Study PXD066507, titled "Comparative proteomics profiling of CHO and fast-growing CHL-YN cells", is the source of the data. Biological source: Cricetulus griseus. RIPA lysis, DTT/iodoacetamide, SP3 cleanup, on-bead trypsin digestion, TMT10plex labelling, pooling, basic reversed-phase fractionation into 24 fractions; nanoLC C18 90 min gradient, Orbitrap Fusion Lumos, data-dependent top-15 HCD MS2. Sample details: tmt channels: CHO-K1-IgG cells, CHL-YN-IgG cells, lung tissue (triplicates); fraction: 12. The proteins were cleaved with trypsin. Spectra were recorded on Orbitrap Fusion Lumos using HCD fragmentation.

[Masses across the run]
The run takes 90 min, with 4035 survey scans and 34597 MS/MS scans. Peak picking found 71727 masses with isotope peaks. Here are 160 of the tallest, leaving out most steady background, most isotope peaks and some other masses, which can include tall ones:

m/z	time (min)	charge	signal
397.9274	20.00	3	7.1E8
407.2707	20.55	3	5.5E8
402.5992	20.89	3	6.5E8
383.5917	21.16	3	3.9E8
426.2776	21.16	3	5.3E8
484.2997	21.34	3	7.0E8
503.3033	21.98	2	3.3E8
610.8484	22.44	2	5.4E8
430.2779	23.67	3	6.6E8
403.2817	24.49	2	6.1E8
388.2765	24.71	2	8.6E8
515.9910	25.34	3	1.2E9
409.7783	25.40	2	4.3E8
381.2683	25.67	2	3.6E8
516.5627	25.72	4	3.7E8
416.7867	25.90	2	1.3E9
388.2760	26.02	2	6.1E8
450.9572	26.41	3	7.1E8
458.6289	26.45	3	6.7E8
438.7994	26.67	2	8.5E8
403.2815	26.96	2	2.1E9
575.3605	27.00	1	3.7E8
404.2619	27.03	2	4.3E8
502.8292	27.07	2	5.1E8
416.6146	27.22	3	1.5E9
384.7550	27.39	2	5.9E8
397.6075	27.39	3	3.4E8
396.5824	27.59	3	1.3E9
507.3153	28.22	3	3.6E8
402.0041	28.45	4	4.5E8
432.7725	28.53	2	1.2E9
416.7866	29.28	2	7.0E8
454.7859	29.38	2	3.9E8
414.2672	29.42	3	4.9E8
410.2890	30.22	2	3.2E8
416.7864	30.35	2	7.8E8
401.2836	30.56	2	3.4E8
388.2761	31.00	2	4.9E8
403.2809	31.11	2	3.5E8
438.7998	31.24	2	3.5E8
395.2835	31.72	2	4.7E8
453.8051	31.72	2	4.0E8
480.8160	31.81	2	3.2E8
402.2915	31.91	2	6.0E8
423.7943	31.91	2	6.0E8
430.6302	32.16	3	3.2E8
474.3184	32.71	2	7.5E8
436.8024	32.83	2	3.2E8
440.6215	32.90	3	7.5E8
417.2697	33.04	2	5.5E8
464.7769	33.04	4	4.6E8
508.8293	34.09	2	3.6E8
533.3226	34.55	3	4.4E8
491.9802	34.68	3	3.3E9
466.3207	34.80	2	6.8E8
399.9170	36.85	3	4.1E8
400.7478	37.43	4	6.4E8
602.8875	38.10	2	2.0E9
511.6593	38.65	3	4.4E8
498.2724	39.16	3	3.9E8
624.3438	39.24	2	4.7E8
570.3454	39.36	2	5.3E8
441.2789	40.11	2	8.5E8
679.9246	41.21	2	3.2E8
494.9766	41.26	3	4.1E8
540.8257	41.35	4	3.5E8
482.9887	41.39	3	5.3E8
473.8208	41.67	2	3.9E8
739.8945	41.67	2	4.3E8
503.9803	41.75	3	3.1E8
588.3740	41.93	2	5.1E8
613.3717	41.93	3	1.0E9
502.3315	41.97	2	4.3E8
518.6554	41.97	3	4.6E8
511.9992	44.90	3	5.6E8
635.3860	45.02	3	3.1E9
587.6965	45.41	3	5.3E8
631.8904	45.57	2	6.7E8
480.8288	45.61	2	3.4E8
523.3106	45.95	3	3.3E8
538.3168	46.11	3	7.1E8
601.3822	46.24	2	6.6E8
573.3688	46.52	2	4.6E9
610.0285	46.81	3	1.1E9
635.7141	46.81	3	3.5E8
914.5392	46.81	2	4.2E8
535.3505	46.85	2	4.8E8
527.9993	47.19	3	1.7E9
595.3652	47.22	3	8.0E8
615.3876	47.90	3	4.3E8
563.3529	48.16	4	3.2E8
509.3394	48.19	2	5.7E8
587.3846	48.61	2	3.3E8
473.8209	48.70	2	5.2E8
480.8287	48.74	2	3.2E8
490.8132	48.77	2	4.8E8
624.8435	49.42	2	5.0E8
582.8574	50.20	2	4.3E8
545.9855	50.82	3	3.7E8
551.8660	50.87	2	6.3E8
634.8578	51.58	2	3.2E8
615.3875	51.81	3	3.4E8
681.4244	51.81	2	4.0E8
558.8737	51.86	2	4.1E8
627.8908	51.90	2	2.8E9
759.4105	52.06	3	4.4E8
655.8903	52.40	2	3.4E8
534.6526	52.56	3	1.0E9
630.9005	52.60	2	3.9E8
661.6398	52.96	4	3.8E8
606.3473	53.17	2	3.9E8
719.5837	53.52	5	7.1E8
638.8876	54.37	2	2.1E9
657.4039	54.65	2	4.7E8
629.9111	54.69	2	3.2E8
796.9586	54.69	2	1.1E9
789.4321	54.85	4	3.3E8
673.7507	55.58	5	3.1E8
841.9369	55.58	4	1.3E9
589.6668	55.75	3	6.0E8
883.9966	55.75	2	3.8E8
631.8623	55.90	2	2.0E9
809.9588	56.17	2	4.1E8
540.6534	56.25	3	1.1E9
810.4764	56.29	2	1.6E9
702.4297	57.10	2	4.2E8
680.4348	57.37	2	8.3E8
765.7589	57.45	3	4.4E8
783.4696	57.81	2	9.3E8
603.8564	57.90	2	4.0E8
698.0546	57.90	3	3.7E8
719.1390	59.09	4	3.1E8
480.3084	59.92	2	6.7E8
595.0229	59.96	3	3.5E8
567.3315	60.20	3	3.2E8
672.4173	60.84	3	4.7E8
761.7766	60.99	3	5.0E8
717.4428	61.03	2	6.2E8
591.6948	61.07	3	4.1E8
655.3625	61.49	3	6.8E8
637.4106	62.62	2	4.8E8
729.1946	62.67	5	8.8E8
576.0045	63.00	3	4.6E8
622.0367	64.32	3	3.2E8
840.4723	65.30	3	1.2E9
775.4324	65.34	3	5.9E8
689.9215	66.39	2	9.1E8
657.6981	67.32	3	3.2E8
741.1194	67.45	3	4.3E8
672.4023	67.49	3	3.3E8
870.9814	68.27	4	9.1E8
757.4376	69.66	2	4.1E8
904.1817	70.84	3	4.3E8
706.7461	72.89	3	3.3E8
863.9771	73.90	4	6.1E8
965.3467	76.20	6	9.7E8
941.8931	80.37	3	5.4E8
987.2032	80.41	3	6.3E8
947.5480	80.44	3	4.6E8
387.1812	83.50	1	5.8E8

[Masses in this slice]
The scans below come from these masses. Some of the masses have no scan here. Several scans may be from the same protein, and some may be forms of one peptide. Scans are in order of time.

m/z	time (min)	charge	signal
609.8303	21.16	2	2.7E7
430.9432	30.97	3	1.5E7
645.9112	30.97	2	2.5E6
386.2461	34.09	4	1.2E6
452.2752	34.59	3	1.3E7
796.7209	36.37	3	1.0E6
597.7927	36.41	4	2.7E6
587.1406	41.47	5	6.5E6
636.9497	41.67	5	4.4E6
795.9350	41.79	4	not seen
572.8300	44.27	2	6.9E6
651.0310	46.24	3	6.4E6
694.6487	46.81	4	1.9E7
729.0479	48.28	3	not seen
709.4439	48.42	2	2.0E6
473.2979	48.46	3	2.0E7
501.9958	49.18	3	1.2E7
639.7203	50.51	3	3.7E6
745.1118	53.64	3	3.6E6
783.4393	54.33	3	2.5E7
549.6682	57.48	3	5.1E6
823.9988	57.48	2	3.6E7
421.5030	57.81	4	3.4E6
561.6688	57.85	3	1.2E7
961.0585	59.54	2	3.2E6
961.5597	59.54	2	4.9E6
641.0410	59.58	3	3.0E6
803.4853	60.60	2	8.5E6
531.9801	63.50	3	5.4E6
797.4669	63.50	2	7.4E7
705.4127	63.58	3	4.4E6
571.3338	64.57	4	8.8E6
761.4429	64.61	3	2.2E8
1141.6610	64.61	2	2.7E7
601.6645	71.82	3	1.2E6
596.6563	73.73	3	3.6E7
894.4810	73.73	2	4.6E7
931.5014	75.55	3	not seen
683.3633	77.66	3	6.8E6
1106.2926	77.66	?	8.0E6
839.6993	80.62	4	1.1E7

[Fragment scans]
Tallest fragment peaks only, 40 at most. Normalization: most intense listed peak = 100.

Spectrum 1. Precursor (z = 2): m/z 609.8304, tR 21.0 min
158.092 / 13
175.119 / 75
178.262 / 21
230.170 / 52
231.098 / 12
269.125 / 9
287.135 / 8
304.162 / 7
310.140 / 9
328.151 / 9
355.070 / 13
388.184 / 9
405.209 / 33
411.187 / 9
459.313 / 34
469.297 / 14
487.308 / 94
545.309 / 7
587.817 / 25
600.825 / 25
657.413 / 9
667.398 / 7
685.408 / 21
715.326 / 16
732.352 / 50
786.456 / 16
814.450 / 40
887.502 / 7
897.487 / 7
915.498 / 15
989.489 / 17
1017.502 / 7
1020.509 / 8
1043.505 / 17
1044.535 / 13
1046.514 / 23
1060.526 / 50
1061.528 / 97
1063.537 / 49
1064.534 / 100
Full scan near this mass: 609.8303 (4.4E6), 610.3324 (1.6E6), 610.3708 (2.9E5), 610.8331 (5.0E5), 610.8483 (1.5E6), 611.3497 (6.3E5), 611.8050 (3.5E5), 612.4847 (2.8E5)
Peak identities: y(1)-NH3 158.09, y(1) 175.12, intact tag 230.17, internal-TE 231.10, y(2)-NH3 287.14, y(2) 304.16, internal-PTE-H2O 310.14, internal-PTE 328.15, y(3)-NH3 388.18, y(3) 405.21, a(2) 459.31, b(2)-H2O 469.30, b(2) 487.31, y(7)++ 545.31, prec-H2O++ 600.83, a(4) 657.41, b(4)-H2O 667.40, b(4) 685.41, y(6)-NH3 715.33, y(6) 732.35, a(5) 786.46, b(5) 814.45, a(6) 887.50, b(6)-H2O 897.49, b(6) 915.50, b(7) 1044.54
Possible sequences:
- (ac)-SK(tmt)PTETER (0.99)

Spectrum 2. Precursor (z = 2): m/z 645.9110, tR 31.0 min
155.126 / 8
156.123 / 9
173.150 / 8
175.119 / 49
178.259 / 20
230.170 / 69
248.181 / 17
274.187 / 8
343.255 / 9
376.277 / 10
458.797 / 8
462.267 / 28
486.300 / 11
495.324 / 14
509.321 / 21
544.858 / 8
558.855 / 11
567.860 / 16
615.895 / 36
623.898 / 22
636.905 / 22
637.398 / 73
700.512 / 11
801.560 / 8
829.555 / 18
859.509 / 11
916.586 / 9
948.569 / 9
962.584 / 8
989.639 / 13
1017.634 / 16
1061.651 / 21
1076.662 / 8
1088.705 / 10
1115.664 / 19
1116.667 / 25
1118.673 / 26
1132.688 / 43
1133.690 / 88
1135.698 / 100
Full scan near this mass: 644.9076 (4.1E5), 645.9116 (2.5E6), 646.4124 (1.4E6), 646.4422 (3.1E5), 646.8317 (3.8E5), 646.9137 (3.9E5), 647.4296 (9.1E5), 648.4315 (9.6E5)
Peak identities: y(1) 175.12, intact tag 230.17, y(2) 274.19, b(1) 343.26, b(4)++ 458.80, y(4) 462.27, b(5)++ 509.32, b(6)++ 558.86, prec-H2O++ 636.91, prec-NH3++ 637.40, b(2) 700.51, a(3) 801.56, b(3) 829.56, b(4) 916.59, y(6) 948.57, a(5) 989.64, b(5) 1017.63
Possible sequences:
- (tmt)-LK(tmt)ESTVR (0.99)

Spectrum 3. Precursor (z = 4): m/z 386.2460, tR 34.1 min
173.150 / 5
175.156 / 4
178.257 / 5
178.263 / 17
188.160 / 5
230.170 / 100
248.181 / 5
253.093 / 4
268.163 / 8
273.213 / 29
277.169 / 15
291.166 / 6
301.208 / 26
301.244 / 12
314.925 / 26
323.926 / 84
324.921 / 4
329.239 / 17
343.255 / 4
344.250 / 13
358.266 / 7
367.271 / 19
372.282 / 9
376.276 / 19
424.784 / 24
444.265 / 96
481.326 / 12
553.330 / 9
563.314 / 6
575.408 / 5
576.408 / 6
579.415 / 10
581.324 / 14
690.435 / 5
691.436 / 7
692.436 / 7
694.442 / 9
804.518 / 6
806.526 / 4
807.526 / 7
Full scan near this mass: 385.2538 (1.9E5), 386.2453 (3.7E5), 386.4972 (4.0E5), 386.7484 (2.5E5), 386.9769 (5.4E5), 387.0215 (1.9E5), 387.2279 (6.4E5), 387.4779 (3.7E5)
Peak identities: intact tag 230.17, b(3)++ 291.17, a(1) 301.24, b(1) 329.24, y(1)-H2O 358.27, y(2)++ 367.27, y(1) 376.28, y(3)++ 424.78, b(2) 444.27, y(4)++ 481.33, a(3) 553.33, b(3)-H2O 563.31, b(3) 581.32
Possible sequences:
- (tmt)-VDHLDK(tmt)K(tmt) (0.99)

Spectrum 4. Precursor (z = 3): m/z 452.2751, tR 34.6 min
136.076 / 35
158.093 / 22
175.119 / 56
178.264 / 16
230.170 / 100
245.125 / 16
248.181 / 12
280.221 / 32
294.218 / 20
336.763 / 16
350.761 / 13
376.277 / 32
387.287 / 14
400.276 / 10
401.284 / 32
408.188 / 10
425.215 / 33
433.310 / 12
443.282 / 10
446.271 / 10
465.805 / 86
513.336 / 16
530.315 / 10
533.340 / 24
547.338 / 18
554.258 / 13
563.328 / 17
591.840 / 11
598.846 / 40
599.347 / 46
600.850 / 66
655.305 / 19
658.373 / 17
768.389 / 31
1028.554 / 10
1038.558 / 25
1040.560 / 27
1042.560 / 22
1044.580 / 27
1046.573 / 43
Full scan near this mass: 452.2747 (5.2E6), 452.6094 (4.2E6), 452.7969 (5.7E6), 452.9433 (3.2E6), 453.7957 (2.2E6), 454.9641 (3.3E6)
Peak identities: imm. Y 136.08, y(1)-NH3 158.09, y(1) 175.12, intact tag 230.17, y(2)-NH3 245.13, b(1)++ 294.22, b(2)++ 350.76, b(3)++ 401.28, y(3)-NH3 408.19, y(3) 425.22, prec-H2O+++ 446.27, b(4)++ 465.81, b(5)++ 547.34, y(4) 554.26, y(5) 655.31, y(6) 768.39
Possible sequences:
- (tmt)-K(tmt)LTEYSR (0.99)

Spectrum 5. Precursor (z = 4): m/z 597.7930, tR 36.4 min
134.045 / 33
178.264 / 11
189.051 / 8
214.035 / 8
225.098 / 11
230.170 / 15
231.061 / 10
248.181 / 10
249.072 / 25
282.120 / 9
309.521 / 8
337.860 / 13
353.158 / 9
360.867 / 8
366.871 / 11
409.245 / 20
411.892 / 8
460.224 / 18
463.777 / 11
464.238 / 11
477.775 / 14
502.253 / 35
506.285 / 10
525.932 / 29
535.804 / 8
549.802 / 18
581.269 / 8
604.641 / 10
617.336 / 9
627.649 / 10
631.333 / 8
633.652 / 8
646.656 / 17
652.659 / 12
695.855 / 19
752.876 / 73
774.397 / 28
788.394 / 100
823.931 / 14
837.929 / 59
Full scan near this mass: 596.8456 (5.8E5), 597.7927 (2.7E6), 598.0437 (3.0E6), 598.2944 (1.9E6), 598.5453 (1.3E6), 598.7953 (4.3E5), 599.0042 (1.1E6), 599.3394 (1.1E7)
Peak identities: y(1) 134.05, internal-HS 225.10, intact tag 230.17, y(2)-H2O 231.06, y(2) 249.07, internal-HGS 282.12, b(5)+++ 337.86, internal-HSGA 353.16, b(6)+++ 366.87, b(3)++ 409.25, b(2) 460.22, b(8)+++ 464.24, b(4)++ 477.78, b(9)+++ 502.25, b(5)++ 506.29, b(10)+++ 525.93, b(6)++ 549.80, b(12)+++ 604.64, b(7)++ 631.33, b(13)+++ 633.65, b(14)+++ 652.66, b(8)++ 695.86, b(9)++ 752.88, b(10)++ 788.39, b(11)++ 837.93
Possible sequences:
- (tmt)-DDK(tmt)HGSYENAVHSGALDD (0.99)

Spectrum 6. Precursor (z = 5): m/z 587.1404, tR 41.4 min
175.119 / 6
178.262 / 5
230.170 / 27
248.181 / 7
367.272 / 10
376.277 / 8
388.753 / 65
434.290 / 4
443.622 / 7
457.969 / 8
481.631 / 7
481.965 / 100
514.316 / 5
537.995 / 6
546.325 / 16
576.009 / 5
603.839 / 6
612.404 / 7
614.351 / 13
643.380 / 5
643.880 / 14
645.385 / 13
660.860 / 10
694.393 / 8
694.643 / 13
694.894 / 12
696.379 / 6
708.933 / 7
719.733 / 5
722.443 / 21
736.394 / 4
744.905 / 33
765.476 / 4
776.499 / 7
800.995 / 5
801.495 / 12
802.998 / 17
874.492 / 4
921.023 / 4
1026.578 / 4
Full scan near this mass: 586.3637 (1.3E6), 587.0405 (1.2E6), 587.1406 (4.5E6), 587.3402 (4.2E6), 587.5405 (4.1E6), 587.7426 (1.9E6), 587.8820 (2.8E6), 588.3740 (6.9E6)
Peak identities: y(1) 175.12, intact tag 230.17, y(4)++ 388.75, b(6)+++ 443.62, b(7)+++ 481.97, b(8)+++ 514.32, b(9)+++ 538.00, y(7)++ 546.33, b(10)+++ 576.01, y(8)++ 603.84, y(3)-NH3 612.40, b(11)+++ 614.35, y(9)++ 660.86, y(10)++ 696.38, b(7)++ 722.44, y(11)-NH3++ 736.39, y(11)++ 744.91, y(4) 776.50, y(5)-NH3 874.49, b(11)++ 921.02
Possible sequences:
- (tmt)-GK(tmt)K(tmt)PTEDPANDTVDFPK(tmt)R (0.90)

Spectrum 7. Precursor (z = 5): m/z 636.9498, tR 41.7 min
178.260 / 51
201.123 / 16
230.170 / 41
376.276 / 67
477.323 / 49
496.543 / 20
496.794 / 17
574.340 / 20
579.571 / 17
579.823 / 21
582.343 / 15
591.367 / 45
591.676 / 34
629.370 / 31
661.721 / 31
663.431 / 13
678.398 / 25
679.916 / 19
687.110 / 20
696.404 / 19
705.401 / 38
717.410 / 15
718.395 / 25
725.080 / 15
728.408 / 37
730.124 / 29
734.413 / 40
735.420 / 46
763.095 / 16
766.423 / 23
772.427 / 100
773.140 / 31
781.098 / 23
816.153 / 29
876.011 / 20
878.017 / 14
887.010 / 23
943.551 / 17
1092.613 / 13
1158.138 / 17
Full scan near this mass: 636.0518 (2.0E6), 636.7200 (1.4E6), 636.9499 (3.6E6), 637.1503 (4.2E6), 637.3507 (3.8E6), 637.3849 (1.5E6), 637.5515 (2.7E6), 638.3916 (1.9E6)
Peak identities: intact tag 230.17, y(1) 376.28, y(2) 477.32, y(3)-NH3 574.34, y(3) 591.37, b(9)+++ 591.68, b(10)+++ 629.37, b(11)+++ 661.72, y(4) 678.40, b(6)++ 679.92, b(12)+++ 705.40, y(5)-H2O 717.41, y(5)-NH3 718.40, b(13)+++ 734.41, y(5) 735.42, b(14)+++ 772.43, b(9)++ 887.01, b(10)++ 943.55, b(14)++ 1158.14
Possible sequences:
- (tmt)-SDK(tmt)K(tmt)PDREEIPMSNMGSNTK(tmt) (0.99)

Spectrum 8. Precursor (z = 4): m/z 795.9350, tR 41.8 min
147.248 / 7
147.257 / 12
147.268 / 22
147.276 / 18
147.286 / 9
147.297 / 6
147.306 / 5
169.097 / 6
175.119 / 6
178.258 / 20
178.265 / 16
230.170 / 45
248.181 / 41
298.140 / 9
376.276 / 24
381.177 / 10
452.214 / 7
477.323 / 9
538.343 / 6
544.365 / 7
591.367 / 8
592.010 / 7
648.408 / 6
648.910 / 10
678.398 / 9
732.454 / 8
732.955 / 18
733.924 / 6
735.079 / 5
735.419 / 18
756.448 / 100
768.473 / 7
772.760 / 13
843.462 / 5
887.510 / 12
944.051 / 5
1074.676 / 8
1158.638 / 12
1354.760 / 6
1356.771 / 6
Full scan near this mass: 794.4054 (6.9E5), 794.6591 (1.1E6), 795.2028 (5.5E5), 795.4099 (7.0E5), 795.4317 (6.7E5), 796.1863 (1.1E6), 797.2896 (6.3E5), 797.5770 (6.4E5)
The same neutral mass as scan 7, in a different charge state and at about the same time. Recurring here: scan 7's y(1), y(2), y(3), y(4) and y(5).
Peak identities: intact tag 230.17, y(1) 376.28, y(2) 477.32, y(3) 591.37, y(4) 678.40, y(5) 735.42
Possible sequences:
- (tmt)-SDK(tmt)K(tmt)PDREEIPMSNMGSNTK(tmt) (0.90)

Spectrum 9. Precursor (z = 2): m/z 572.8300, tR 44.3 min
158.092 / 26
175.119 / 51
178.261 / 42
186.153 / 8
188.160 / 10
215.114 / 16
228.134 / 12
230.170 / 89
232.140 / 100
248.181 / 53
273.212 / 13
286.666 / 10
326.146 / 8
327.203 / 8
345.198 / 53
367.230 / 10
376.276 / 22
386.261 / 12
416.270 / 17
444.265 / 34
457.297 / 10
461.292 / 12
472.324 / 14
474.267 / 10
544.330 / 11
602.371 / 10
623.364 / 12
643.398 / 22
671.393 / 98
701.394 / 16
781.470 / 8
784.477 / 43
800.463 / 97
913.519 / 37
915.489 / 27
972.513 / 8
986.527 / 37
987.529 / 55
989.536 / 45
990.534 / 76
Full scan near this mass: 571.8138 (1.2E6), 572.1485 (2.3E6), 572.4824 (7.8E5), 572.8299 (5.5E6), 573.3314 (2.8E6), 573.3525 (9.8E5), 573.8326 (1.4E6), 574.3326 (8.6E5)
Peak identities: y(1)-NH3 158.09, y(1) 175.12, y(2)-NH3 215.11, internal-VQ 228.13, intact tag 230.17, y(2) 232.14, internal-VQV 327.20, b(1) 345.20, a(2) 416.27, b(2) 444.27, y(4) 474.27, a(3) 544.33, a(4) 643.40, b(4) 671.39, y(6) 701.39, b(5) 784.48, y(7) 800.46, b(6) 913.52
Possible sequences:
- (tmt)-DVQVLEGR (0.99)

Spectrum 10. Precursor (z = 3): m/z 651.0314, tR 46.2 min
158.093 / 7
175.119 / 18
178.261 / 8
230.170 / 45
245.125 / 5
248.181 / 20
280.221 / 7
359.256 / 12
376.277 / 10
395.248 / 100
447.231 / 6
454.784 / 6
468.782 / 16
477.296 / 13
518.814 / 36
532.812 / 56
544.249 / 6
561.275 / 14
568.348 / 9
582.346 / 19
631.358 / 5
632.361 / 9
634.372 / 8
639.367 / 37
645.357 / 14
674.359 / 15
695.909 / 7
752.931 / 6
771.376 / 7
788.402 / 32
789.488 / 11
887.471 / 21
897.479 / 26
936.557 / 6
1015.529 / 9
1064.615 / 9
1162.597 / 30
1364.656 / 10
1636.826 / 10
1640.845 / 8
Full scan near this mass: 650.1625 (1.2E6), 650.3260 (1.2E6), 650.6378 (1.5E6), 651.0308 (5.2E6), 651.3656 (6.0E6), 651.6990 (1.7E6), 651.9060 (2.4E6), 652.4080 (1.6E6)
Peak identities: y(1)-NH3 158.09, y(1) 175.12, intact tag 230.17, y(2)-NH3 245.13, b(3)++ 395.25, y(4) 447.23, b(4)++ 468.78, b(5)++ 532.81, y(5)-NH3 544.25, y(5) 561.28, b(6)++ 582.35, b(7)++ 639.37, prec-NH3+++ 645.36, y(6) 674.36, b(8)++ 695.91, b(9)++ 752.93, y(7)-NH3 771.38, y(7) 788.40, b(3) 789.49, y(8) 887.47, b(4) 936.56, y(9) 1015.53, b(5) 1064.62, y(10) 1162.60, y(12) 1364.66
Possible sequences:
- (tmt)-K(tmt)SDFQVNLNNASR (0.99)

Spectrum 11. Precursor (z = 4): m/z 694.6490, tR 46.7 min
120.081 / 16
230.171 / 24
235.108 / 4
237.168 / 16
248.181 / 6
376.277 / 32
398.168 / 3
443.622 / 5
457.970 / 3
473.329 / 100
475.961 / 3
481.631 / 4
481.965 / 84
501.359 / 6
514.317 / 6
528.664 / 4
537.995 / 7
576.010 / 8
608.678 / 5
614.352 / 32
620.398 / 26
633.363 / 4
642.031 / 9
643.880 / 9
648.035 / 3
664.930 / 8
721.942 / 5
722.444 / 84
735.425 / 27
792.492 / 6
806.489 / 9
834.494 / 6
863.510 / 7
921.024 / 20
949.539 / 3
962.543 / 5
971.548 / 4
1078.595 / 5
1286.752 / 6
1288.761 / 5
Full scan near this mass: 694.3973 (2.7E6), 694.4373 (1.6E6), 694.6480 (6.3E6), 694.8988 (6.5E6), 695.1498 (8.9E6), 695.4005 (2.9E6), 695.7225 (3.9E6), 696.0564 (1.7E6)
Relative to scan 6, this peptide measures about 156.10 Da lighter. The peaks in common include scan 6's b(6)+++, b(7)++, b(7)+++, b(8)+++, b(9)+++, b(10)+++, b(11)++ and b(11)+++. Moved by the same mass: that scan's y(4) to 620.40 (y(3) here).
Peak identities: imm. F 120.08, intact tag 230.17, y(2)++ 237.17, y(1) 376.28, internal-DPAN 398.17, b(6)+++ 443.62, y(2) 473.33, b(7)+++ 481.97, b(3)++ 501.36, b(8)+++ 514.32, b(9)+++ 538.00, b(10)+++ 576.01, b(11)+++ 614.35, y(3) 620.40, b(12)+++ 648.04, b(6)++ 664.93, b(7)++ 722.44, y(4) 735.43, b(9)++ 806.49, y(5) 834.49, b(10)++ 863.51, b(11)++ 921.02, b(12)-H2O++ 962.54, b(12)++ 971.55, b(14)++ 1078.60
Possible sequences:
- (tmt)-GK(tmt)K(tmt)PTEDPANDTVDFPK(tmt) (0.99)

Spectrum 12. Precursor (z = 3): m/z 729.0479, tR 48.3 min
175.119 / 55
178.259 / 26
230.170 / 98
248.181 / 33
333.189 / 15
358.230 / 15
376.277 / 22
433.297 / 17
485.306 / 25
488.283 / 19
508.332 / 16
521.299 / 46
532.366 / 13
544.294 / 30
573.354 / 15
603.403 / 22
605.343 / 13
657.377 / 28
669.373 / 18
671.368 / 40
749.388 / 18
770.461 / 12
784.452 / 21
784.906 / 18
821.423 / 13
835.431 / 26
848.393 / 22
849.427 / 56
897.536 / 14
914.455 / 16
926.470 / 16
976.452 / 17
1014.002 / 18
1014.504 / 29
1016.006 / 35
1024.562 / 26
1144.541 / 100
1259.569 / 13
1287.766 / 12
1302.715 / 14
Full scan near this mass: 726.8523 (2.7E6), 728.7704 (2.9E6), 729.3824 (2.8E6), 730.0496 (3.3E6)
Peak identities: y(1) 175.12, intact tag 230.17, b(1) 358.23, y(4) 488.28, b(7)++ 521.30, b(3) 544.29, b(9)++ 605.34, b(4) 657.38, b(10)++ 669.37, b(11)++ 749.39, b(5) 770.46, b(12)++ 784.91, y(14)++ 821.42, y(7) 848.39, b(13)++ 849.43, y(16)++ 914.46, y(8) 976.45, b(7)-NH3 1024.56, y(10) 1144.54, y(11) 1259.57
Possible sequences:
- (tmt)-QGELLRDPAQC(cam)AEIAER (0.99)

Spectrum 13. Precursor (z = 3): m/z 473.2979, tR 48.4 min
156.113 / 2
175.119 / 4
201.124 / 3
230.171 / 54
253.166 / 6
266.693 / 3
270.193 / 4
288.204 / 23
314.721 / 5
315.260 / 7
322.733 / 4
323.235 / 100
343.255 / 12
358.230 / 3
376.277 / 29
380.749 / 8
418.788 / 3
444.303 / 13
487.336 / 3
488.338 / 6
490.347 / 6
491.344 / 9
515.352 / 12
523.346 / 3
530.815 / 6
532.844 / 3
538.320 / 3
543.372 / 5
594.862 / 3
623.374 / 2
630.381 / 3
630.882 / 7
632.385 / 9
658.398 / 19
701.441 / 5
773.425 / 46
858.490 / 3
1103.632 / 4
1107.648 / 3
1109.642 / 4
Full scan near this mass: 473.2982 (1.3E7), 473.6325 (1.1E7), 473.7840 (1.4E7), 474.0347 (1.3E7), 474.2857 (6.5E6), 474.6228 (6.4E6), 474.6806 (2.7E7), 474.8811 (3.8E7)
Peak identities: internal-TV 201.12, intact tag 230.17, y(2)++ 266.69, internal-IR 270.19, y(3)-NH3++ 314.72, a(1) 315.26, y(3)++ 323.24, b(1) 343.26, y(1) 376.28, y(4)++ 380.75, b(2) 444.30, y(2)-NH3 515.35, y(7)++ 538.32, b(3) 543.37, b(4) 658.40, b(5) 773.43, y(5)-NH3 858.49
Possible sequences:
- (tmt)-LTVDDIRK(tmt) (0.99)

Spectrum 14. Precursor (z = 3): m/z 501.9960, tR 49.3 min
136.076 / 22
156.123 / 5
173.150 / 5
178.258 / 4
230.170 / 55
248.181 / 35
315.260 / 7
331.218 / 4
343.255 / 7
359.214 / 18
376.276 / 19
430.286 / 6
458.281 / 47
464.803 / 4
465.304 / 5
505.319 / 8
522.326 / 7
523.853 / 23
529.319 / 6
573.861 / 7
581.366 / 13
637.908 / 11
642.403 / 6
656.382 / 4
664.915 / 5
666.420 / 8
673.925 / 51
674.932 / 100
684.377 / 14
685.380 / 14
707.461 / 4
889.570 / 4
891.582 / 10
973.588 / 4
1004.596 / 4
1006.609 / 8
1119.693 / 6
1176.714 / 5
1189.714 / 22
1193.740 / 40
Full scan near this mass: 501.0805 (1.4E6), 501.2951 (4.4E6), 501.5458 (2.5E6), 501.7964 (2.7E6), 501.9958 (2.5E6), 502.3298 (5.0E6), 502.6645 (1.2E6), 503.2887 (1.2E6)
Peak identities: intact tag 230.17, a(1) 315.26, b(1) 343.26, y(1) 376.28, a(2) 430.29, b(2) 458.28, y(2) 505.32, y(5)++ 523.85, b(3) 529.32, y(6)++ 581.37, b(4) 642.40
Possible sequences:
- (tmt)-IDALK(tmt)EK(tmt) (0.65)
- (tmt)-LDALK(tmt)EK(tmt) (0.30)
The I/L forms fit the peaks equally well.

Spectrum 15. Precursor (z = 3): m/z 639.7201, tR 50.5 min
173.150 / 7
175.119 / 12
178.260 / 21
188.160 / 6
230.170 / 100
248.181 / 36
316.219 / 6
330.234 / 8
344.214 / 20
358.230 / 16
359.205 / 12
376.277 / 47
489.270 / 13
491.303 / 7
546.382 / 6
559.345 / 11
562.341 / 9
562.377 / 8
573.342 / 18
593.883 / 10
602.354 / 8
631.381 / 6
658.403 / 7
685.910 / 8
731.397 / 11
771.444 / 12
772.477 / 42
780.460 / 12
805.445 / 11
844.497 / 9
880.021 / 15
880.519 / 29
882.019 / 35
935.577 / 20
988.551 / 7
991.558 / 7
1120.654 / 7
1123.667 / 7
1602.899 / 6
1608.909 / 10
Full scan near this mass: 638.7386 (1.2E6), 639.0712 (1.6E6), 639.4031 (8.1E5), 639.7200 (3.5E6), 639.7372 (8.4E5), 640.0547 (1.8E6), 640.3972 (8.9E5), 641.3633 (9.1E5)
Peak identities: intact tag 230.17, a(1) 330.23, b(1) 358.23, y(1) 376.28, b(2) 489.27, y(2) 491.30, y(3) 562.34, b(6)++ 573.34, y(7)++ 593.88, b(3) 602.35, y(8)++ 658.40, b(4) 731.40, b(10)++ 771.44, y(5) 772.48, y(10)++ 780.46
Possible sequences:
- (tmt)-QMLEGK(tmt)PLADK(tmt) (0.99)

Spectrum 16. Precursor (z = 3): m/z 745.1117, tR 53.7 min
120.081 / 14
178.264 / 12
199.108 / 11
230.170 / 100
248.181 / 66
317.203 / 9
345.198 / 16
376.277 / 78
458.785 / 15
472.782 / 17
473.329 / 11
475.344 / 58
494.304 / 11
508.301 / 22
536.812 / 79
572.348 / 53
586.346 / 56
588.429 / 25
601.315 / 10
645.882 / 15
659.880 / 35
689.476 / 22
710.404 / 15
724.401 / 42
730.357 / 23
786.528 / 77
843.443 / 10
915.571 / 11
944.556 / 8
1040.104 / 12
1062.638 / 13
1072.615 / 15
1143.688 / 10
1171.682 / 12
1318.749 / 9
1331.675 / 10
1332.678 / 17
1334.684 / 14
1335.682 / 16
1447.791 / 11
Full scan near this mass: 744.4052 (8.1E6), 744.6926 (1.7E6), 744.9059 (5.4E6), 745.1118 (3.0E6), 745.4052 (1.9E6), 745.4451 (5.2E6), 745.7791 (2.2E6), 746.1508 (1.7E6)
Peak identities: imm. F 120.08, internal-PT 199.11, intact tag 230.17, a(1) 317.20, b(1) 345.20, y(1) 376.28, b(4)++ 472.78, y(2) 475.34, b(5)++ 508.30, b(6)++ 536.81, y(8)-H2O++ 572.35, b(7)++ 586.35, y(3) 588.43, b(8)++ 659.88, y(4) 689.48, b(9)++ 724.40, y(5) 786.53, y(6) 915.57, b(4) 944.56, y(7) 1062.64, b(6) 1072.62, y(8)-H2O 1143.69, b(7) 1171.68, b(8) 1318.75, b(9) 1447.79
Possible sequences:
- (tmt)-DNK(tmt)QAGVFEPTIVK(tmt) (0.99)

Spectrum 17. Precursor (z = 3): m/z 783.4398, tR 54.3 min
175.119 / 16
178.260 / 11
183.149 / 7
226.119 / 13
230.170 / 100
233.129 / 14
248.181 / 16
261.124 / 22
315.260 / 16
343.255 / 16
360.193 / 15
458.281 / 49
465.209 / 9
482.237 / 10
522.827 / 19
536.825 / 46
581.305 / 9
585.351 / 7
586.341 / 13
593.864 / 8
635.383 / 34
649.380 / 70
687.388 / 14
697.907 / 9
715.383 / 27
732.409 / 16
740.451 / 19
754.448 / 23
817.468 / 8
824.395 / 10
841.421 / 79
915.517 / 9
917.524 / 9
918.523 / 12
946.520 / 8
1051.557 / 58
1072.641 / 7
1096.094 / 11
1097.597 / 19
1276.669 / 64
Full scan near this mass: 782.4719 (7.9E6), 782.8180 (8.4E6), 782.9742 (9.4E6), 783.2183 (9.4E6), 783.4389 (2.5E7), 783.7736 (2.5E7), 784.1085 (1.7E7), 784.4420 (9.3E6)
Peak identities: y(1) 175.12, internal-PQ 226.12, intact tag 230.17, internal-PY-CO 233.13, internal-PY 261.12, a(1) 315.26, b(1) 343.26, internal-PYV 360.19, b(2) 458.28, y(4)-NH3 465.21, y(4) 482.24, b(5)++ 536.83, y(5) 581.31, b(6)++ 585.35, b(3) 586.34, b(7)++ 649.38, a(4) 687.39, b(8)++ 697.91, b(4) 715.38, b(9)++ 754.45, y(12)++ 817.47, y(7)-NH3 824.40, y(7) 841.42, y(9) 1051.56, b(5) 1072.64, y(11) 1276.67
Possible sequences:
- (tmt)-IDQEK(tmt)PQPIPYVYGSR (0.99)

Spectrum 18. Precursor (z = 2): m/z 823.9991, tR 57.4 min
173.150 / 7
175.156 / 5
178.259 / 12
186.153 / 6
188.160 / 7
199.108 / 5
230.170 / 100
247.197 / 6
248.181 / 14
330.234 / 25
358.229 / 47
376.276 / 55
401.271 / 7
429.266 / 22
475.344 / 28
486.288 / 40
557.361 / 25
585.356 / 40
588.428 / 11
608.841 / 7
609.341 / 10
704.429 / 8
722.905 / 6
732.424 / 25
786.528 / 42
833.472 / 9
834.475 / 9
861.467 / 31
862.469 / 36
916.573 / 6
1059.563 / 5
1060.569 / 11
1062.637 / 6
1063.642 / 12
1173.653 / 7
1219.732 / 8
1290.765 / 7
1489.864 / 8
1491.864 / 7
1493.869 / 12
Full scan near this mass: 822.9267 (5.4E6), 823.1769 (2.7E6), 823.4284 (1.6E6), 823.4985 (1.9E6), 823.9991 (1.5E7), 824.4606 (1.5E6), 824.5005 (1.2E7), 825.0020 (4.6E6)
Against scan 16, the neutral mass is about 586.33 Da lighter. Recurring here: scan 16's y(1), y(2), y(3), y(5) and y(7). Shifted by that mass: that scan's b(4) to 358.23 (b(1) here), b(6) to 486.29 (b(3) here), b(7) to 585.36 (b(4) here), b(8) to 732.42 (b(5) here), b(9) to 861.47 (b(6) here).
Peak identities: internal-PT 199.11, intact tag 230.17, a(1) 330.23, b(1) 358.23, y(1) 376.28, a(2) 401.27, b(2) 429.27, y(2) 475.34, b(3) 486.29, a(4) 557.36, b(4) 585.36, y(3) 588.43, a(5) 704.43, b(5) 732.42, y(5) 786.53, a(6) 833.47, a(6) iso1 834.48, b(6) 861.47, b(8) 1059.56, y(7) 1062.64
Possible sequences:
- (tmt)-QAGVFEPTIVK(tmt) (0.99)

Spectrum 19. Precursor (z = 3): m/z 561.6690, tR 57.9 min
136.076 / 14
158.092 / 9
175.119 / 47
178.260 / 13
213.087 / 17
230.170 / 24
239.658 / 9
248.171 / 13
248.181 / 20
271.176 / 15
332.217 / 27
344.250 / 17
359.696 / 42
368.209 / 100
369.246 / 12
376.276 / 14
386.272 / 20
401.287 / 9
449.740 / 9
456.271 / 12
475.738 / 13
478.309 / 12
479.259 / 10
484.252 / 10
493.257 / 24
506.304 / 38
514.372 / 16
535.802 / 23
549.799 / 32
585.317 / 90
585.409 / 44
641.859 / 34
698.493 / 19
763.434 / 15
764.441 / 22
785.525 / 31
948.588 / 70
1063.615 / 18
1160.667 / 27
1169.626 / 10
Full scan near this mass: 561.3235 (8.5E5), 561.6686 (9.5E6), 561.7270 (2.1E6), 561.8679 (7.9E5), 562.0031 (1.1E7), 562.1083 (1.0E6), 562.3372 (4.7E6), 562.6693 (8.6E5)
Peak identities: imm. Y 136.08, y(1)-NH3 158.09, y(1) 175.12, internal-PD 213.09, intact tag 230.17, y(2)-NH3 271.18, b(4)-NH3++ 359.70, b(4)++ 368.21, b(1) 386.27, y(3) 401.29, b(5)++ 449.74, b(6)-H2O++ 484.25, b(6)++ 493.26, b(2)-NH3 506.30, y(4) 514.37, b(7)++ 549.80, b(8)++ 585.32, y(5) 585.41, b(9)++ 641.86, y(6) 698.49, y(7) 785.53, y(8) 948.59, y(9) 1063.62, y(10) 1160.67, b(8) 1169.63
Possible sequences:
- (tmt)-RHPDYSIALLLR (0.99)

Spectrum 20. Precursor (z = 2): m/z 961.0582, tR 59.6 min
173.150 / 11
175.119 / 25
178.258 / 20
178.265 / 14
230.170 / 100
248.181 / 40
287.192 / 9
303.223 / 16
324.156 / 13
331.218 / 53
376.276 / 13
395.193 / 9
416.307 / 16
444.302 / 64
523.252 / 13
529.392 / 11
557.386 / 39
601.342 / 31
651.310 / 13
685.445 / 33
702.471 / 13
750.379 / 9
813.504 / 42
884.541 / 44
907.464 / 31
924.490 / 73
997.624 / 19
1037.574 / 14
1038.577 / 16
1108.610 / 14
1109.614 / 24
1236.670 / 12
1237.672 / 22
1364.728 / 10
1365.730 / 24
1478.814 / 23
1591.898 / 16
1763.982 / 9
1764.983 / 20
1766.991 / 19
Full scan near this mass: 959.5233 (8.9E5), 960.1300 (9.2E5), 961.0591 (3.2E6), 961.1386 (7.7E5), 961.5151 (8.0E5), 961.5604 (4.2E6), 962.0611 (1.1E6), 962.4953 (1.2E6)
Peak identities: y(1) 175.12, intact tag 230.17, a(1) 303.22, internal-PPE 324.16, b(1) 331.22, internal-PPEA 395.19, a(2) 416.31, b(2) 444.30, internal-PPEAQ 523.25, a(3) 529.39, b(3) 557.39, y(5) 601.34, internal-PPEAQQ 651.31, b(4) 685.45, b(5) 813.50, b(6) 884.54, y(8)-NH3 907.46, y(8) 924.49, b(7) 997.62, y(9) 1037.57, y(9) iso1 1038.58, y(10) 1108.61, y(11) 1236.67, y(12) 1364.73
Possible sequences:
- (tmt)-TLLQQALPPEAQQVR (0.99)

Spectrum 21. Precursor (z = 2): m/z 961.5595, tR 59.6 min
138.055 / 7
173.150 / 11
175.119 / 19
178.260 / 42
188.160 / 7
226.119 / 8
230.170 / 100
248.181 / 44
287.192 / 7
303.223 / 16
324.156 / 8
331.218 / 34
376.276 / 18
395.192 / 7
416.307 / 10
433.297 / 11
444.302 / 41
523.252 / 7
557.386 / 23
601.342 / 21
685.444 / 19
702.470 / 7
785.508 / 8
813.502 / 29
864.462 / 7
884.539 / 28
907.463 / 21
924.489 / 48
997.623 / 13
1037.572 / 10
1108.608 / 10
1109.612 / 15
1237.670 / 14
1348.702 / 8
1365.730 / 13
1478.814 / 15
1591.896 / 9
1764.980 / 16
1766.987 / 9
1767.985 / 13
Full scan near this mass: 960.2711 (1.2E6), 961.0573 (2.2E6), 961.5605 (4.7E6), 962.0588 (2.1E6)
Peak identities: y(1) 175.12, intact tag 230.17, a(1) 303.22, internal-PPE 324.16, b(1) 331.22, internal-PPEA 395.19, a(2) 416.31, b(2) 444.30, internal-PPEAQ 523.25, b(3) 557.39, y(5) 601.34, b(4) 685.44, a(5) 785.51, b(5) 813.50, b(6) 884.54, y(8)-NH3 907.46, y(8) 924.49, b(7) 997.62, y(9) 1037.57, y(10) 1108.61, y(10) iso1 1109.61
Possible sequences:
- (tmt)-TLLQQALPPEAQQVR isolated at M+1 (0.99)

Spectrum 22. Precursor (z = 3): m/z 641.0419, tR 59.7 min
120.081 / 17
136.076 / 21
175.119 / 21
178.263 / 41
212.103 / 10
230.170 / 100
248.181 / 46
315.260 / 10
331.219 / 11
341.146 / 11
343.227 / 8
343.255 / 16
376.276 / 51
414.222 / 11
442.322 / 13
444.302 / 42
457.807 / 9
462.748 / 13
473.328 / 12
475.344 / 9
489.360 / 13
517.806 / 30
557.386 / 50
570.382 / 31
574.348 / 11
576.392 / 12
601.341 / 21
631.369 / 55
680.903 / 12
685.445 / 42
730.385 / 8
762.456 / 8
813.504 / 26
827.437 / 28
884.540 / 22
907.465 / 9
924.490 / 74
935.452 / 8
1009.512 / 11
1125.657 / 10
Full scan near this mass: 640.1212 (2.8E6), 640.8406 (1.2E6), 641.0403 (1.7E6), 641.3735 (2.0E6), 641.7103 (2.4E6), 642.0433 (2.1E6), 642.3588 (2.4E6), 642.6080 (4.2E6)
Same neutral mass as scan 20, in a different charge state and at about the same time. The peaks in common include scan 20's b(2), b(3), b(4), b(5), b(6), y(1), y(5) and y(8).
Peak identities: y(1) 175.12, intact tag 230.17, b(1) 331.22, y(7)++ 414.22, b(2) 444.30, y(8)++ 462.75, b(3) 557.39, y(5) 601.34, b(4) 685.45, y(6) 730.39, b(5) 813.50, y(7) 827.44, b(6) 884.54, y(8)-NH3 907.47, y(8) 924.49
Possible sequences:
- (tmt)-TLLQQALPPEAQQVR (0.99)

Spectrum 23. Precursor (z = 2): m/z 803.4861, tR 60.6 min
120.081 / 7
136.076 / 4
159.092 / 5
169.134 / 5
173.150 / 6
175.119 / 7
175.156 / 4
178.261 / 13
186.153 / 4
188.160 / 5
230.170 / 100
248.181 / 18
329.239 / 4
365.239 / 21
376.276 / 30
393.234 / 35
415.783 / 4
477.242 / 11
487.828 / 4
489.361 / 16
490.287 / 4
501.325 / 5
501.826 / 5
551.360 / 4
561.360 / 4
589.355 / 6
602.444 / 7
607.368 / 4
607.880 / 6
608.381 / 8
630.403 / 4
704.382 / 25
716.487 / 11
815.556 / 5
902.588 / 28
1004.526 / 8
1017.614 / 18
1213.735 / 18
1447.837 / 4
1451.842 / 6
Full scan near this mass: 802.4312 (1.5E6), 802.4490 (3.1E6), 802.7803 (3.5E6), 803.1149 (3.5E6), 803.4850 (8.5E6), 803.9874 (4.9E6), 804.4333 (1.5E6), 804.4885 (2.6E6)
Peak identities: imm. Y 136.08, intact tag 230.17, a(1) 365.24, y(1) 376.28, b(1) 393.23, y(2) 489.36, b(2) 490.29, a(3) 561.36, b(3) 589.36, y(3) 602.44, y(9)++ 607.37, b(4) 704.38, y(4) 716.49, y(5) 815.56, y(6) 902.59, b(7) 1004.53, y(7) 1017.61, y(9) 1213.74
Possible sequences:
- (tmt)-YPVN(deam)SVNILK(tmt) (0.99)

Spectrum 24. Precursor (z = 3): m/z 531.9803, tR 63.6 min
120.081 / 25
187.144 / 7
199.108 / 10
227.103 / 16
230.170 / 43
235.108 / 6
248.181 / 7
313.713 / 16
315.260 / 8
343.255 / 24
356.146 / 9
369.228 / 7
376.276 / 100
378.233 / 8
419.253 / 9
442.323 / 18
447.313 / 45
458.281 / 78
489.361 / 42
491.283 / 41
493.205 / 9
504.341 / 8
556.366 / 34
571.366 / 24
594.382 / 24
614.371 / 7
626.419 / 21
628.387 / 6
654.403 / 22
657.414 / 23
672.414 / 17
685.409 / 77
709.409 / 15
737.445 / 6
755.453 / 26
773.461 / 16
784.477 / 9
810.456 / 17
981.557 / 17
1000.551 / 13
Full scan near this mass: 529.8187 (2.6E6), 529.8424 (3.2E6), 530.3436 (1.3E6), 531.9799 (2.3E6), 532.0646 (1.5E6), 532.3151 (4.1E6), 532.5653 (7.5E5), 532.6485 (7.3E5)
Peak identities: imm. F 120.08, intact tag 230.17, a(1) 315.26, b(1) 343.26, y(1) 376.28, b(2) 442.32, y(2) 447.31, b(3) 556.37, y(3) 594.38, a(4) 657.41, b(4) 685.41, y(4) 709.41, b(5) 784.48, y(5) 810.46, b(7) 1000.55
Possible sequences:
- (tmt)-LVNEVTDFAK(tmt) (0.99)

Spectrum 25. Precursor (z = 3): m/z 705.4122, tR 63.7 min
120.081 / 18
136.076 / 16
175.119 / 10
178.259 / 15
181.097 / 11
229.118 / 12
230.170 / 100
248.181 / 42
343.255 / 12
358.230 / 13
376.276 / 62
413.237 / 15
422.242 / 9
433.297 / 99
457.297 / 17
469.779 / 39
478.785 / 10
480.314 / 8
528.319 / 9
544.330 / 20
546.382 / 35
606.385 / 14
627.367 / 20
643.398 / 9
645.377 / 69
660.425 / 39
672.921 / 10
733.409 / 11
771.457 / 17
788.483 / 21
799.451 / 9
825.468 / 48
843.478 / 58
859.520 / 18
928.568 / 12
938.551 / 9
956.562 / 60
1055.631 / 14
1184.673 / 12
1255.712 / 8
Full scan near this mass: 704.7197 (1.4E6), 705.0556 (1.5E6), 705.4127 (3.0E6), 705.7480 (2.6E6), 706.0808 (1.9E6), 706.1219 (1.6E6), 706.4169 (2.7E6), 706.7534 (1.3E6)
Peak identities: internal-VE 229.12, intact tag 230.17, b(1) 358.23, y(1) 376.28, internal-TPTL 413.24, y(2) 433.30, b(2) 457.30, b(3) 544.33, y(3) 546.38, b(4)-H2O 627.37, y(4)-NH3 643.40, b(4) 645.38, y(4) 660.43, y(5)-NH3 771.46, y(5) 788.48, b(6)-H2O 825.47, b(6) 843.48, y(6) 859.52, a(7) 928.57, b(7)-H2O 938.55, b(7) 956.56, b(8) 1055.63, b(9) 1184.67, b(10) 1255.71
Possible sequences:
- (tmt)-QVSTPTLVEAAQNLGK(tmt) (0.99)

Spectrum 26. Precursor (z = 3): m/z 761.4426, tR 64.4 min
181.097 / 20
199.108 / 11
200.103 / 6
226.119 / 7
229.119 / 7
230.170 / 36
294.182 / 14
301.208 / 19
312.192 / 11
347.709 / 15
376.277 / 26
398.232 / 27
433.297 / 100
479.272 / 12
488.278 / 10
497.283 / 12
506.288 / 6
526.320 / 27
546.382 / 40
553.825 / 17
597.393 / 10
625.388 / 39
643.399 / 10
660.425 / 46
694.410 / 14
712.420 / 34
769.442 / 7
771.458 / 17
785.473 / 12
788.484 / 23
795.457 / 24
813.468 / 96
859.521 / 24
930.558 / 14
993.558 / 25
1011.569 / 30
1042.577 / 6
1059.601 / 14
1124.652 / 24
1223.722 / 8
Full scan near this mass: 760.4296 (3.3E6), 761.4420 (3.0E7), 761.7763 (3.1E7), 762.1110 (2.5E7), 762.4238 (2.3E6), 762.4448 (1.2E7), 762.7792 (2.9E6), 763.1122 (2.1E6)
Relative to scan 25, this peptide measures about 168.09 Da heavier. The peaks in common include that scan's y(1), y(2), y(3), y(4), y(5) and y(6). Moved by the same mass: scan 25's b(1) to 526.32 (b(3) here), b(2) to 625.39 (b(4) here), b(3) to 712.42 (b(5) here), b(4) to 813.47 (b(6) here), b(6) to 1011.57 (b(8) here).
Peak identities: internal-TP-H2O 181.10, internal-TP 199.11, internal-AQ 200.10, internal-PQ 226.12, internal-VE 229.12, intact tag 230.17, internal-PTL-H2O 294.18, b(1) 301.21, internal-PTL 312.19, y(1) 376.28, y(2) 433.30, b(3) 526.32, y(3) 546.38, a(4) 597.39, b(4) 625.39, y(4)-NH3 643.40, y(4) 660.43, b(5)-H2O 694.41, b(5) 712.42, y(5)-NH3 771.46, a(6) 785.47, y(5) 788.48, b(6)-H2O 795.46, b(6) 813.47, y(6) 859.52, y(7) 930.56, b(8)-H2O 993.56, b(8) 1011.57, y(8)-NH3 1042.58, y(8) 1059.60, b(9) 1124.65, b(10) 1223.72
Possible sequences:
- (tmt)-APQVSTPTLVEAAQNLGK(tmt) (0.99)

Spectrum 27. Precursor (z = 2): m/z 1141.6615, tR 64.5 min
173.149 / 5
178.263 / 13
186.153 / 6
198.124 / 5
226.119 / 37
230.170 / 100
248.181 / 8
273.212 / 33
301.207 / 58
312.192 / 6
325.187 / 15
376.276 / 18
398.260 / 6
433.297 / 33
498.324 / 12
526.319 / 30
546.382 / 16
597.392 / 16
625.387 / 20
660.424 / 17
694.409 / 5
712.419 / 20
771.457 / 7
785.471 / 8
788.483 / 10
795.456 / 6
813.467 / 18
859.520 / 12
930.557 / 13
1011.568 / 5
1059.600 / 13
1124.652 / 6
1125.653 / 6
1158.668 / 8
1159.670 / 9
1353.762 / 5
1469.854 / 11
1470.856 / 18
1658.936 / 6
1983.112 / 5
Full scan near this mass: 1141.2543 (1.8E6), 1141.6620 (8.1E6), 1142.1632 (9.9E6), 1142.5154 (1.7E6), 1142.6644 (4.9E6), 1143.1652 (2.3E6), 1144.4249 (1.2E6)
The same neutral mass as scan 26, in a different charge state and at about the same time. Recurring here: scan 26's y(1), y(2), y(3), y(4), y(5), y(6), y(7) and y(8).
Peak identities: internal-PQ-CO 198.12, internal-PQ 226.12, intact tag 230.17, a(1) 273.21, b(1) 301.21, internal-PTL 312.19, internal-PQV 325.19, y(1) 376.28, b(2) 398.26, y(2) 433.30, a(3) 498.32, b(3) 526.32, y(3) 546.38, a(4) 597.39, b(4) 625.39, y(4) 660.42, b(5)-H2O 694.41, b(5) 712.42, y(5)-NH3 771.46, a(6) 785.47, y(5) 788.48, b(6)-H2O 795.46, b(6) 813.47, y(6) 859.52, y(7) 930.56, b(8) 1011.57, y(8) 1059.60, b(9) 1124.65, b(9) iso1 1125.65, y(9) 1158.67, y(9) iso1 1159.67, y(12) 1469.85, y(12) iso1 1470.86
Possible sequences:
- (tmt)-APQVSTPTLVEAAQNLGK(tmt) (0.99)

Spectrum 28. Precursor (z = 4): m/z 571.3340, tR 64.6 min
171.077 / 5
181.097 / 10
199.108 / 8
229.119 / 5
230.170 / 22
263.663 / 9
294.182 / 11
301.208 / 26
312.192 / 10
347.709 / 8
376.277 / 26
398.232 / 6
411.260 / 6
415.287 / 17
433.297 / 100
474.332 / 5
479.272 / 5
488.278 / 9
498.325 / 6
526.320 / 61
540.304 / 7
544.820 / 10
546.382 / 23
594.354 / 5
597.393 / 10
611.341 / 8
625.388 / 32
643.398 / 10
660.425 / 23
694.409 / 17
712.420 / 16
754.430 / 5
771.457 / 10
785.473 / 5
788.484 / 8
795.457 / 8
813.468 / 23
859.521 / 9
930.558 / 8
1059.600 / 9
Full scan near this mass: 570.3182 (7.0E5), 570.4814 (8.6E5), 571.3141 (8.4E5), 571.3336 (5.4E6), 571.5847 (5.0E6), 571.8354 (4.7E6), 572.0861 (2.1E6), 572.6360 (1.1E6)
The same neutral mass as scan 26, at another charge and at about the same time. Recurring here: scan 26's y(1), y(2), y(3), y(4), y(5), y(6), y(7) and y(8).
Peak identities: internal-TP-H2O 181.10, internal-TP 199.11, internal-VE 229.12, intact tag 230.17, internal-PTL-H2O 294.18, b(1) 301.21, internal-PTL 312.19, y(1) 376.28, internal-PTLV 411.26, y(2)-H2O 415.29, y(2) 433.30, a(3) 498.33, b(3) 526.32, internal-PTLVE 540.30, y(3) 546.38, a(4) 597.39, internal-PTLVEA 611.34, b(4) 625.39, y(4)-NH3 643.40, y(4) 660.43, b(5)-H2O 694.41, b(5) 712.42, y(5)-NH3 771.46, a(6) 785.47, y(5) 788.48, b(6)-H2O 795.46, b(6) 813.47, y(6) 859.52, y(7) 930.56, y(8) 1059.60
Possible sequences:
- (tmt)-APQVSTPTLVEAAQNLGK(tmt) (0.99)

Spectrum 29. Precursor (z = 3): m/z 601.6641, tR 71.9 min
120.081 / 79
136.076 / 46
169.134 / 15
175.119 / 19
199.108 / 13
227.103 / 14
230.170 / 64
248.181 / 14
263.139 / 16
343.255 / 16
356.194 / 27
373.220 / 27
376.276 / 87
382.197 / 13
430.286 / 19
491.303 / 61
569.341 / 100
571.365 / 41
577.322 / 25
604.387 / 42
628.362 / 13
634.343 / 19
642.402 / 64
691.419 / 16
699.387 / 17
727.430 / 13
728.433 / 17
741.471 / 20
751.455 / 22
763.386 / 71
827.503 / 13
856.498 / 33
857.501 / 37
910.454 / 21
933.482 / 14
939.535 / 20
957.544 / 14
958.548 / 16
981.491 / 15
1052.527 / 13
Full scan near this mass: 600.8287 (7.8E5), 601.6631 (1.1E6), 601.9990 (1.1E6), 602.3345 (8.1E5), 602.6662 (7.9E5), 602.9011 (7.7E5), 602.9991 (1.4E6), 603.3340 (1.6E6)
Peak identities: imm. F 120.08, intact tag 230.17, y(1) 376.28, b(2) 430.29, y(2) 491.30, b(3) 577.32, y(3) 604.39, b(4) 634.34, b(5)-CH4SO 699.39, y(4) 751.46, b(5) 763.39, b(6) 910.45, b(7) 981.49, b(8) 1052.53
Possible sequences:
- (tmt)-TVM(ox)GEFAAFLDK(tmt) (0.99)
Likely co-fragmented peptide: (tmt)-LLDAVDTYIPVPTR (3+, m/z 601.35): y(1) 175.12, y(3) 373.22, y(5) 569.34, b(3) 571.37, b(4) 642.40, b(5) 741.47, b(6) 856.50, b(7) 957.54

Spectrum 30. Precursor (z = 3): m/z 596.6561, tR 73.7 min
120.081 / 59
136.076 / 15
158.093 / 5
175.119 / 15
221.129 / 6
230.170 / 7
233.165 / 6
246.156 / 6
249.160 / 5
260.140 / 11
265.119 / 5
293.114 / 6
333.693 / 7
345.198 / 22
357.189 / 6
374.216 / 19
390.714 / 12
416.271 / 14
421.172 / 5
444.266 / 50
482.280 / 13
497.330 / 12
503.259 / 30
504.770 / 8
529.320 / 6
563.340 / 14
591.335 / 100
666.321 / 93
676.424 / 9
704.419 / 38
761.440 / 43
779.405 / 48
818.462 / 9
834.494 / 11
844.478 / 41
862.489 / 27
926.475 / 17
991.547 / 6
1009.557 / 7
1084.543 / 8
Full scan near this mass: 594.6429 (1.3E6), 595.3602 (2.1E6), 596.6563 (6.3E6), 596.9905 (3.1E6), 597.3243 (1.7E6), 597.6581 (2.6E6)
Peak identities: imm. F 120.08, imm. Y 136.08, y(1)-NH3 158.09, y(1) 175.12, intact tag 230.17, y(2) 246.16, internal-YE-CO 265.12, internal-YE 293.11, b(1) 345.20, y(3)-NH3 357.19, y(3) 374.22, a(2) 416.27, internal-YEQ 421.17, b(2) 444.27, y(4) 503.26, a(3) 563.34, b(3) 591.34, y(5) 666.32, a(4) 676.42, b(4) 704.42, b(5) 761.44, y(6) 779.41, a(6) 834.49, b(6)-H2O 844.48, b(6) 862.49, y(7) 926.48, b(7)-H2O 991.55, b(7) 1009.56, y(9) 1084.54
Possible sequences:
- (tmt)-DVFLGTFLYEQAR (0.99)

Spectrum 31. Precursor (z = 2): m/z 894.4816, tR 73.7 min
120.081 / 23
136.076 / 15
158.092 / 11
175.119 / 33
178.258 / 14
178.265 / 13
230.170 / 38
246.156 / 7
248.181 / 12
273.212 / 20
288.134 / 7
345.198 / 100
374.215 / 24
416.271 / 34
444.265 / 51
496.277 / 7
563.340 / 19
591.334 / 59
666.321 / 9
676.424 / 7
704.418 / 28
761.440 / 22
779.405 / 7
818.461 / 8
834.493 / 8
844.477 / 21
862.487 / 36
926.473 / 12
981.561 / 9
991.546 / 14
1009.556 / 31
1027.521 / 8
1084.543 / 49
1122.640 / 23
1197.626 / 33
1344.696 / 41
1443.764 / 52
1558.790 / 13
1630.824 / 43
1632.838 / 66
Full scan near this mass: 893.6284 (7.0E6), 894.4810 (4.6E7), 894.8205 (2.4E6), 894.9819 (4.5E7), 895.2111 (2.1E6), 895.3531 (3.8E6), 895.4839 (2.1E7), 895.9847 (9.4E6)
Same neutral mass as scan 30, in a different charge state and at about the same time. The peaks in common include that scan's b(7), y(1), y(2), y(3), y(5), y(6), y(7) and y(9).
Peak identities: imm. F 120.08, imm. Y 136.08, y(1)-NH3 158.09, y(1) 175.12, intact tag 230.17, y(2) 246.16, b(1) 345.20, y(3) 374.22, a(2) 416.27, b(2) 444.27, a(3) 563.34, b(3) 591.33, y(5) 666.32, a(4) 676.42, b(4) 704.42, b(5) 761.44, y(6) 779.41, a(6) 834.49, b(6)-H2O 844.48, b(6) 862.49, y(7) 926.47, a(7) 981.56, b(7)-H2O 991.55, b(7) 1009.56, y(8) 1027.52, y(9) 1084.54, b(8) 1122.64, y(10) 1197.63, y(11) 1344.70, y(12) 1443.76
Possible sequences:
- (tmt)-DVFLGTFLYEQAR (0.99)

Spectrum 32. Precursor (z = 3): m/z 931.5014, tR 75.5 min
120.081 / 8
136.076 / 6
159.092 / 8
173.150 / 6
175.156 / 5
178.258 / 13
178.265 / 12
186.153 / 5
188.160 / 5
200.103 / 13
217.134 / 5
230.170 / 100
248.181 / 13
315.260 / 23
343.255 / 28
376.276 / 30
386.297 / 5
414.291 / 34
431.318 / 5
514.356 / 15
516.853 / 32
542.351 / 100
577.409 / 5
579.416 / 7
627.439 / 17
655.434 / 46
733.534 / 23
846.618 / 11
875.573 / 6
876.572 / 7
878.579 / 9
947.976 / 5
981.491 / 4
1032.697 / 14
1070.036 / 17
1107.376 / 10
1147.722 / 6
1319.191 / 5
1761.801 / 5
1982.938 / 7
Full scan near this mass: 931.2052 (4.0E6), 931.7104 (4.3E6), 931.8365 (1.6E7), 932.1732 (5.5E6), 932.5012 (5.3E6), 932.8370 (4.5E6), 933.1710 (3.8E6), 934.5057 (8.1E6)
Peak identities: none made
Possible sequences: not identified

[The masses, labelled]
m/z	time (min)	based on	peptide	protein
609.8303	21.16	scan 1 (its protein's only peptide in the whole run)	(ac)-SK(tmt)PTETER	Protein S100 (A0A061II04) (rests on one peptide)
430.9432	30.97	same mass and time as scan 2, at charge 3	(tmt)-LK(tmt)ESTVR	Snx3
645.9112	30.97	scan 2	(tmt)-LK(tmt)ESTVR	Snx3
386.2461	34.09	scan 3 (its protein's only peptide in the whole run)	(tmt)-VDHLDK(tmt)K(tmt)	Tanc1 (rests on one peptide)
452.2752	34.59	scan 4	(tmt)-K(tmt)LTEYSR	Ndufa10
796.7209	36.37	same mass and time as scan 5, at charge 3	(tmt)-DDK(tmt)HGSYENAVHSGALDD	TCP1
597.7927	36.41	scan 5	(tmt)-DDK(tmt)HGSYENAVHSGALDD	TCP1
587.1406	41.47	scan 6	(tmt)-GK(tmt)K(tmt)PTEDPANDTVDFPK(tmt)R	Ctnnd1
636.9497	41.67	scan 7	(tmt)-SDK(tmt)K(tmt)PDREEIPMSNMGSNTK(tmt)	Ctnnd1
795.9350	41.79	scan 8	(tmt)-SDK(tmt)K(tmt)PDREEIPMSNMGSNTK(tmt)	Ctnnd1
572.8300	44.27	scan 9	(tmt)-DVQVLEGR	Nudcd1
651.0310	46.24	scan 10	(tmt)-K(tmt)SDFQVNLNNASR	Ctnnd1
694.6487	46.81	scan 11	(tmt)-GK(tmt)K(tmt)PTEDPANDTVDFPK(tmt)	Ctnnd1
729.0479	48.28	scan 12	(tmt)-QGELLRDPAQC(cam)AEIAER	Nudcd1
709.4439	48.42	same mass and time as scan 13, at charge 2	(tmt)-LTVDDIRK(tmt)	G6PD
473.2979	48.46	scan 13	(tmt)-LTVDDIRK(tmt)	G6PD
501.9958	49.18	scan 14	(tmt)-IDALK(tmt)EK(tmt) (I or L uncertain)	Alb
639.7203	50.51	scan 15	(tmt)-QMLEGK(tmt)PLADK(tmt)	Wrnip1
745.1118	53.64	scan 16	(tmt)-DNK(tmt)QAGVFEPTIVK(tmt)	TCP1
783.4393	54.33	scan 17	(tmt)-IDQEK(tmt)PQPIPYVYGSR	G6PD
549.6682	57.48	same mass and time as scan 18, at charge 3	(tmt)-QAGVFEPTIVK(tmt)	TCP1
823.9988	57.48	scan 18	(tmt)-QAGVFEPTIVK(tmt)	TCP1
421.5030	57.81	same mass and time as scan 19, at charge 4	(tmt)-RHPDYSIALLLR	Alb
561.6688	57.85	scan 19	(tmt)-RHPDYSIALLLR	Alb
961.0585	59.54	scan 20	(tmt)-TLLQQALPPEAQQVR	Gga1
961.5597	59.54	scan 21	(tmt)-TLLQQALPPEAQQVR isolated at M+1	Gga1
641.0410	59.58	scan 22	(tmt)-TLLQQALPPEAQQVR	Gga1
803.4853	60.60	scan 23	(tmt)-YPVN(deam)SVNILK(tmt)	TCP1
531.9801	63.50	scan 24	(tmt)-LVNEVTDFAK(tmt)	Alb
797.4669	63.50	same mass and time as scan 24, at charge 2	(tmt)-LVNEVTDFAK(tmt)	Alb
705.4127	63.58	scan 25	(tmt)-QVSTPTLVEAAQNLGK(tmt)	Alb
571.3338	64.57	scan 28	(tmt)-APQVSTPTLVEAAQNLGK(tmt)	Alb
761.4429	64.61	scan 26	(tmt)-APQVSTPTLVEAAQNLGK(tmt)	Alb
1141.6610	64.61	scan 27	(tmt)-APQVSTPTLVEAAQNLGK(tmt)	Alb
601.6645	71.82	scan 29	(tmt)-TVM(ox)GEFAAFLDK(tmt)	Alb
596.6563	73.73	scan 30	(tmt)-DVFLGTFLYEQAR	Alb
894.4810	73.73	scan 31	(tmt)-DVFLGTFLYEQAR	Alb
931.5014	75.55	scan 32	unknown	-
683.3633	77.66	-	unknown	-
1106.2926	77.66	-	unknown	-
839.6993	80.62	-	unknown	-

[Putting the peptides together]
- Scans 5, 16, 18 and 23: 4 peptides of T-complex protein 1 subunit alpha (TCP1, P18279). These scans cover residues 190-199, 497-510 and 539-556 of its 556 residues.
- Scans 6, 7, 8, 10 and 11: 4 peptides of Catenin delta 1 (Ctnnd1, A0A8C2LRW3). These scans cover residues 632-649, 846-858 and 879-898 of its 967 residues.
- Scans 9 and 12: 2 peptides of NudC domain-containing protein 1 (Nudcd1, A0A9J7GJA2). These scans cover residues 316-323 and 365-381 of its 582 residues.
- Scans 13 and 17: 2 peptides of Glucose-6-phosphate 1-dehydrogenase (G6PD, O55044). These scans cover residues 75-82 and 472-487 of its 515 residues.
- Scans 14, 19, 24, 25, 26, 27, 28, 29, 30 and 31: 7 peptides of Albumin (Alb, A0A8C2L9J6). These scans cover residues 66-75, 206-212, 348-372, 439-456 and 570-581 of its 608 residues.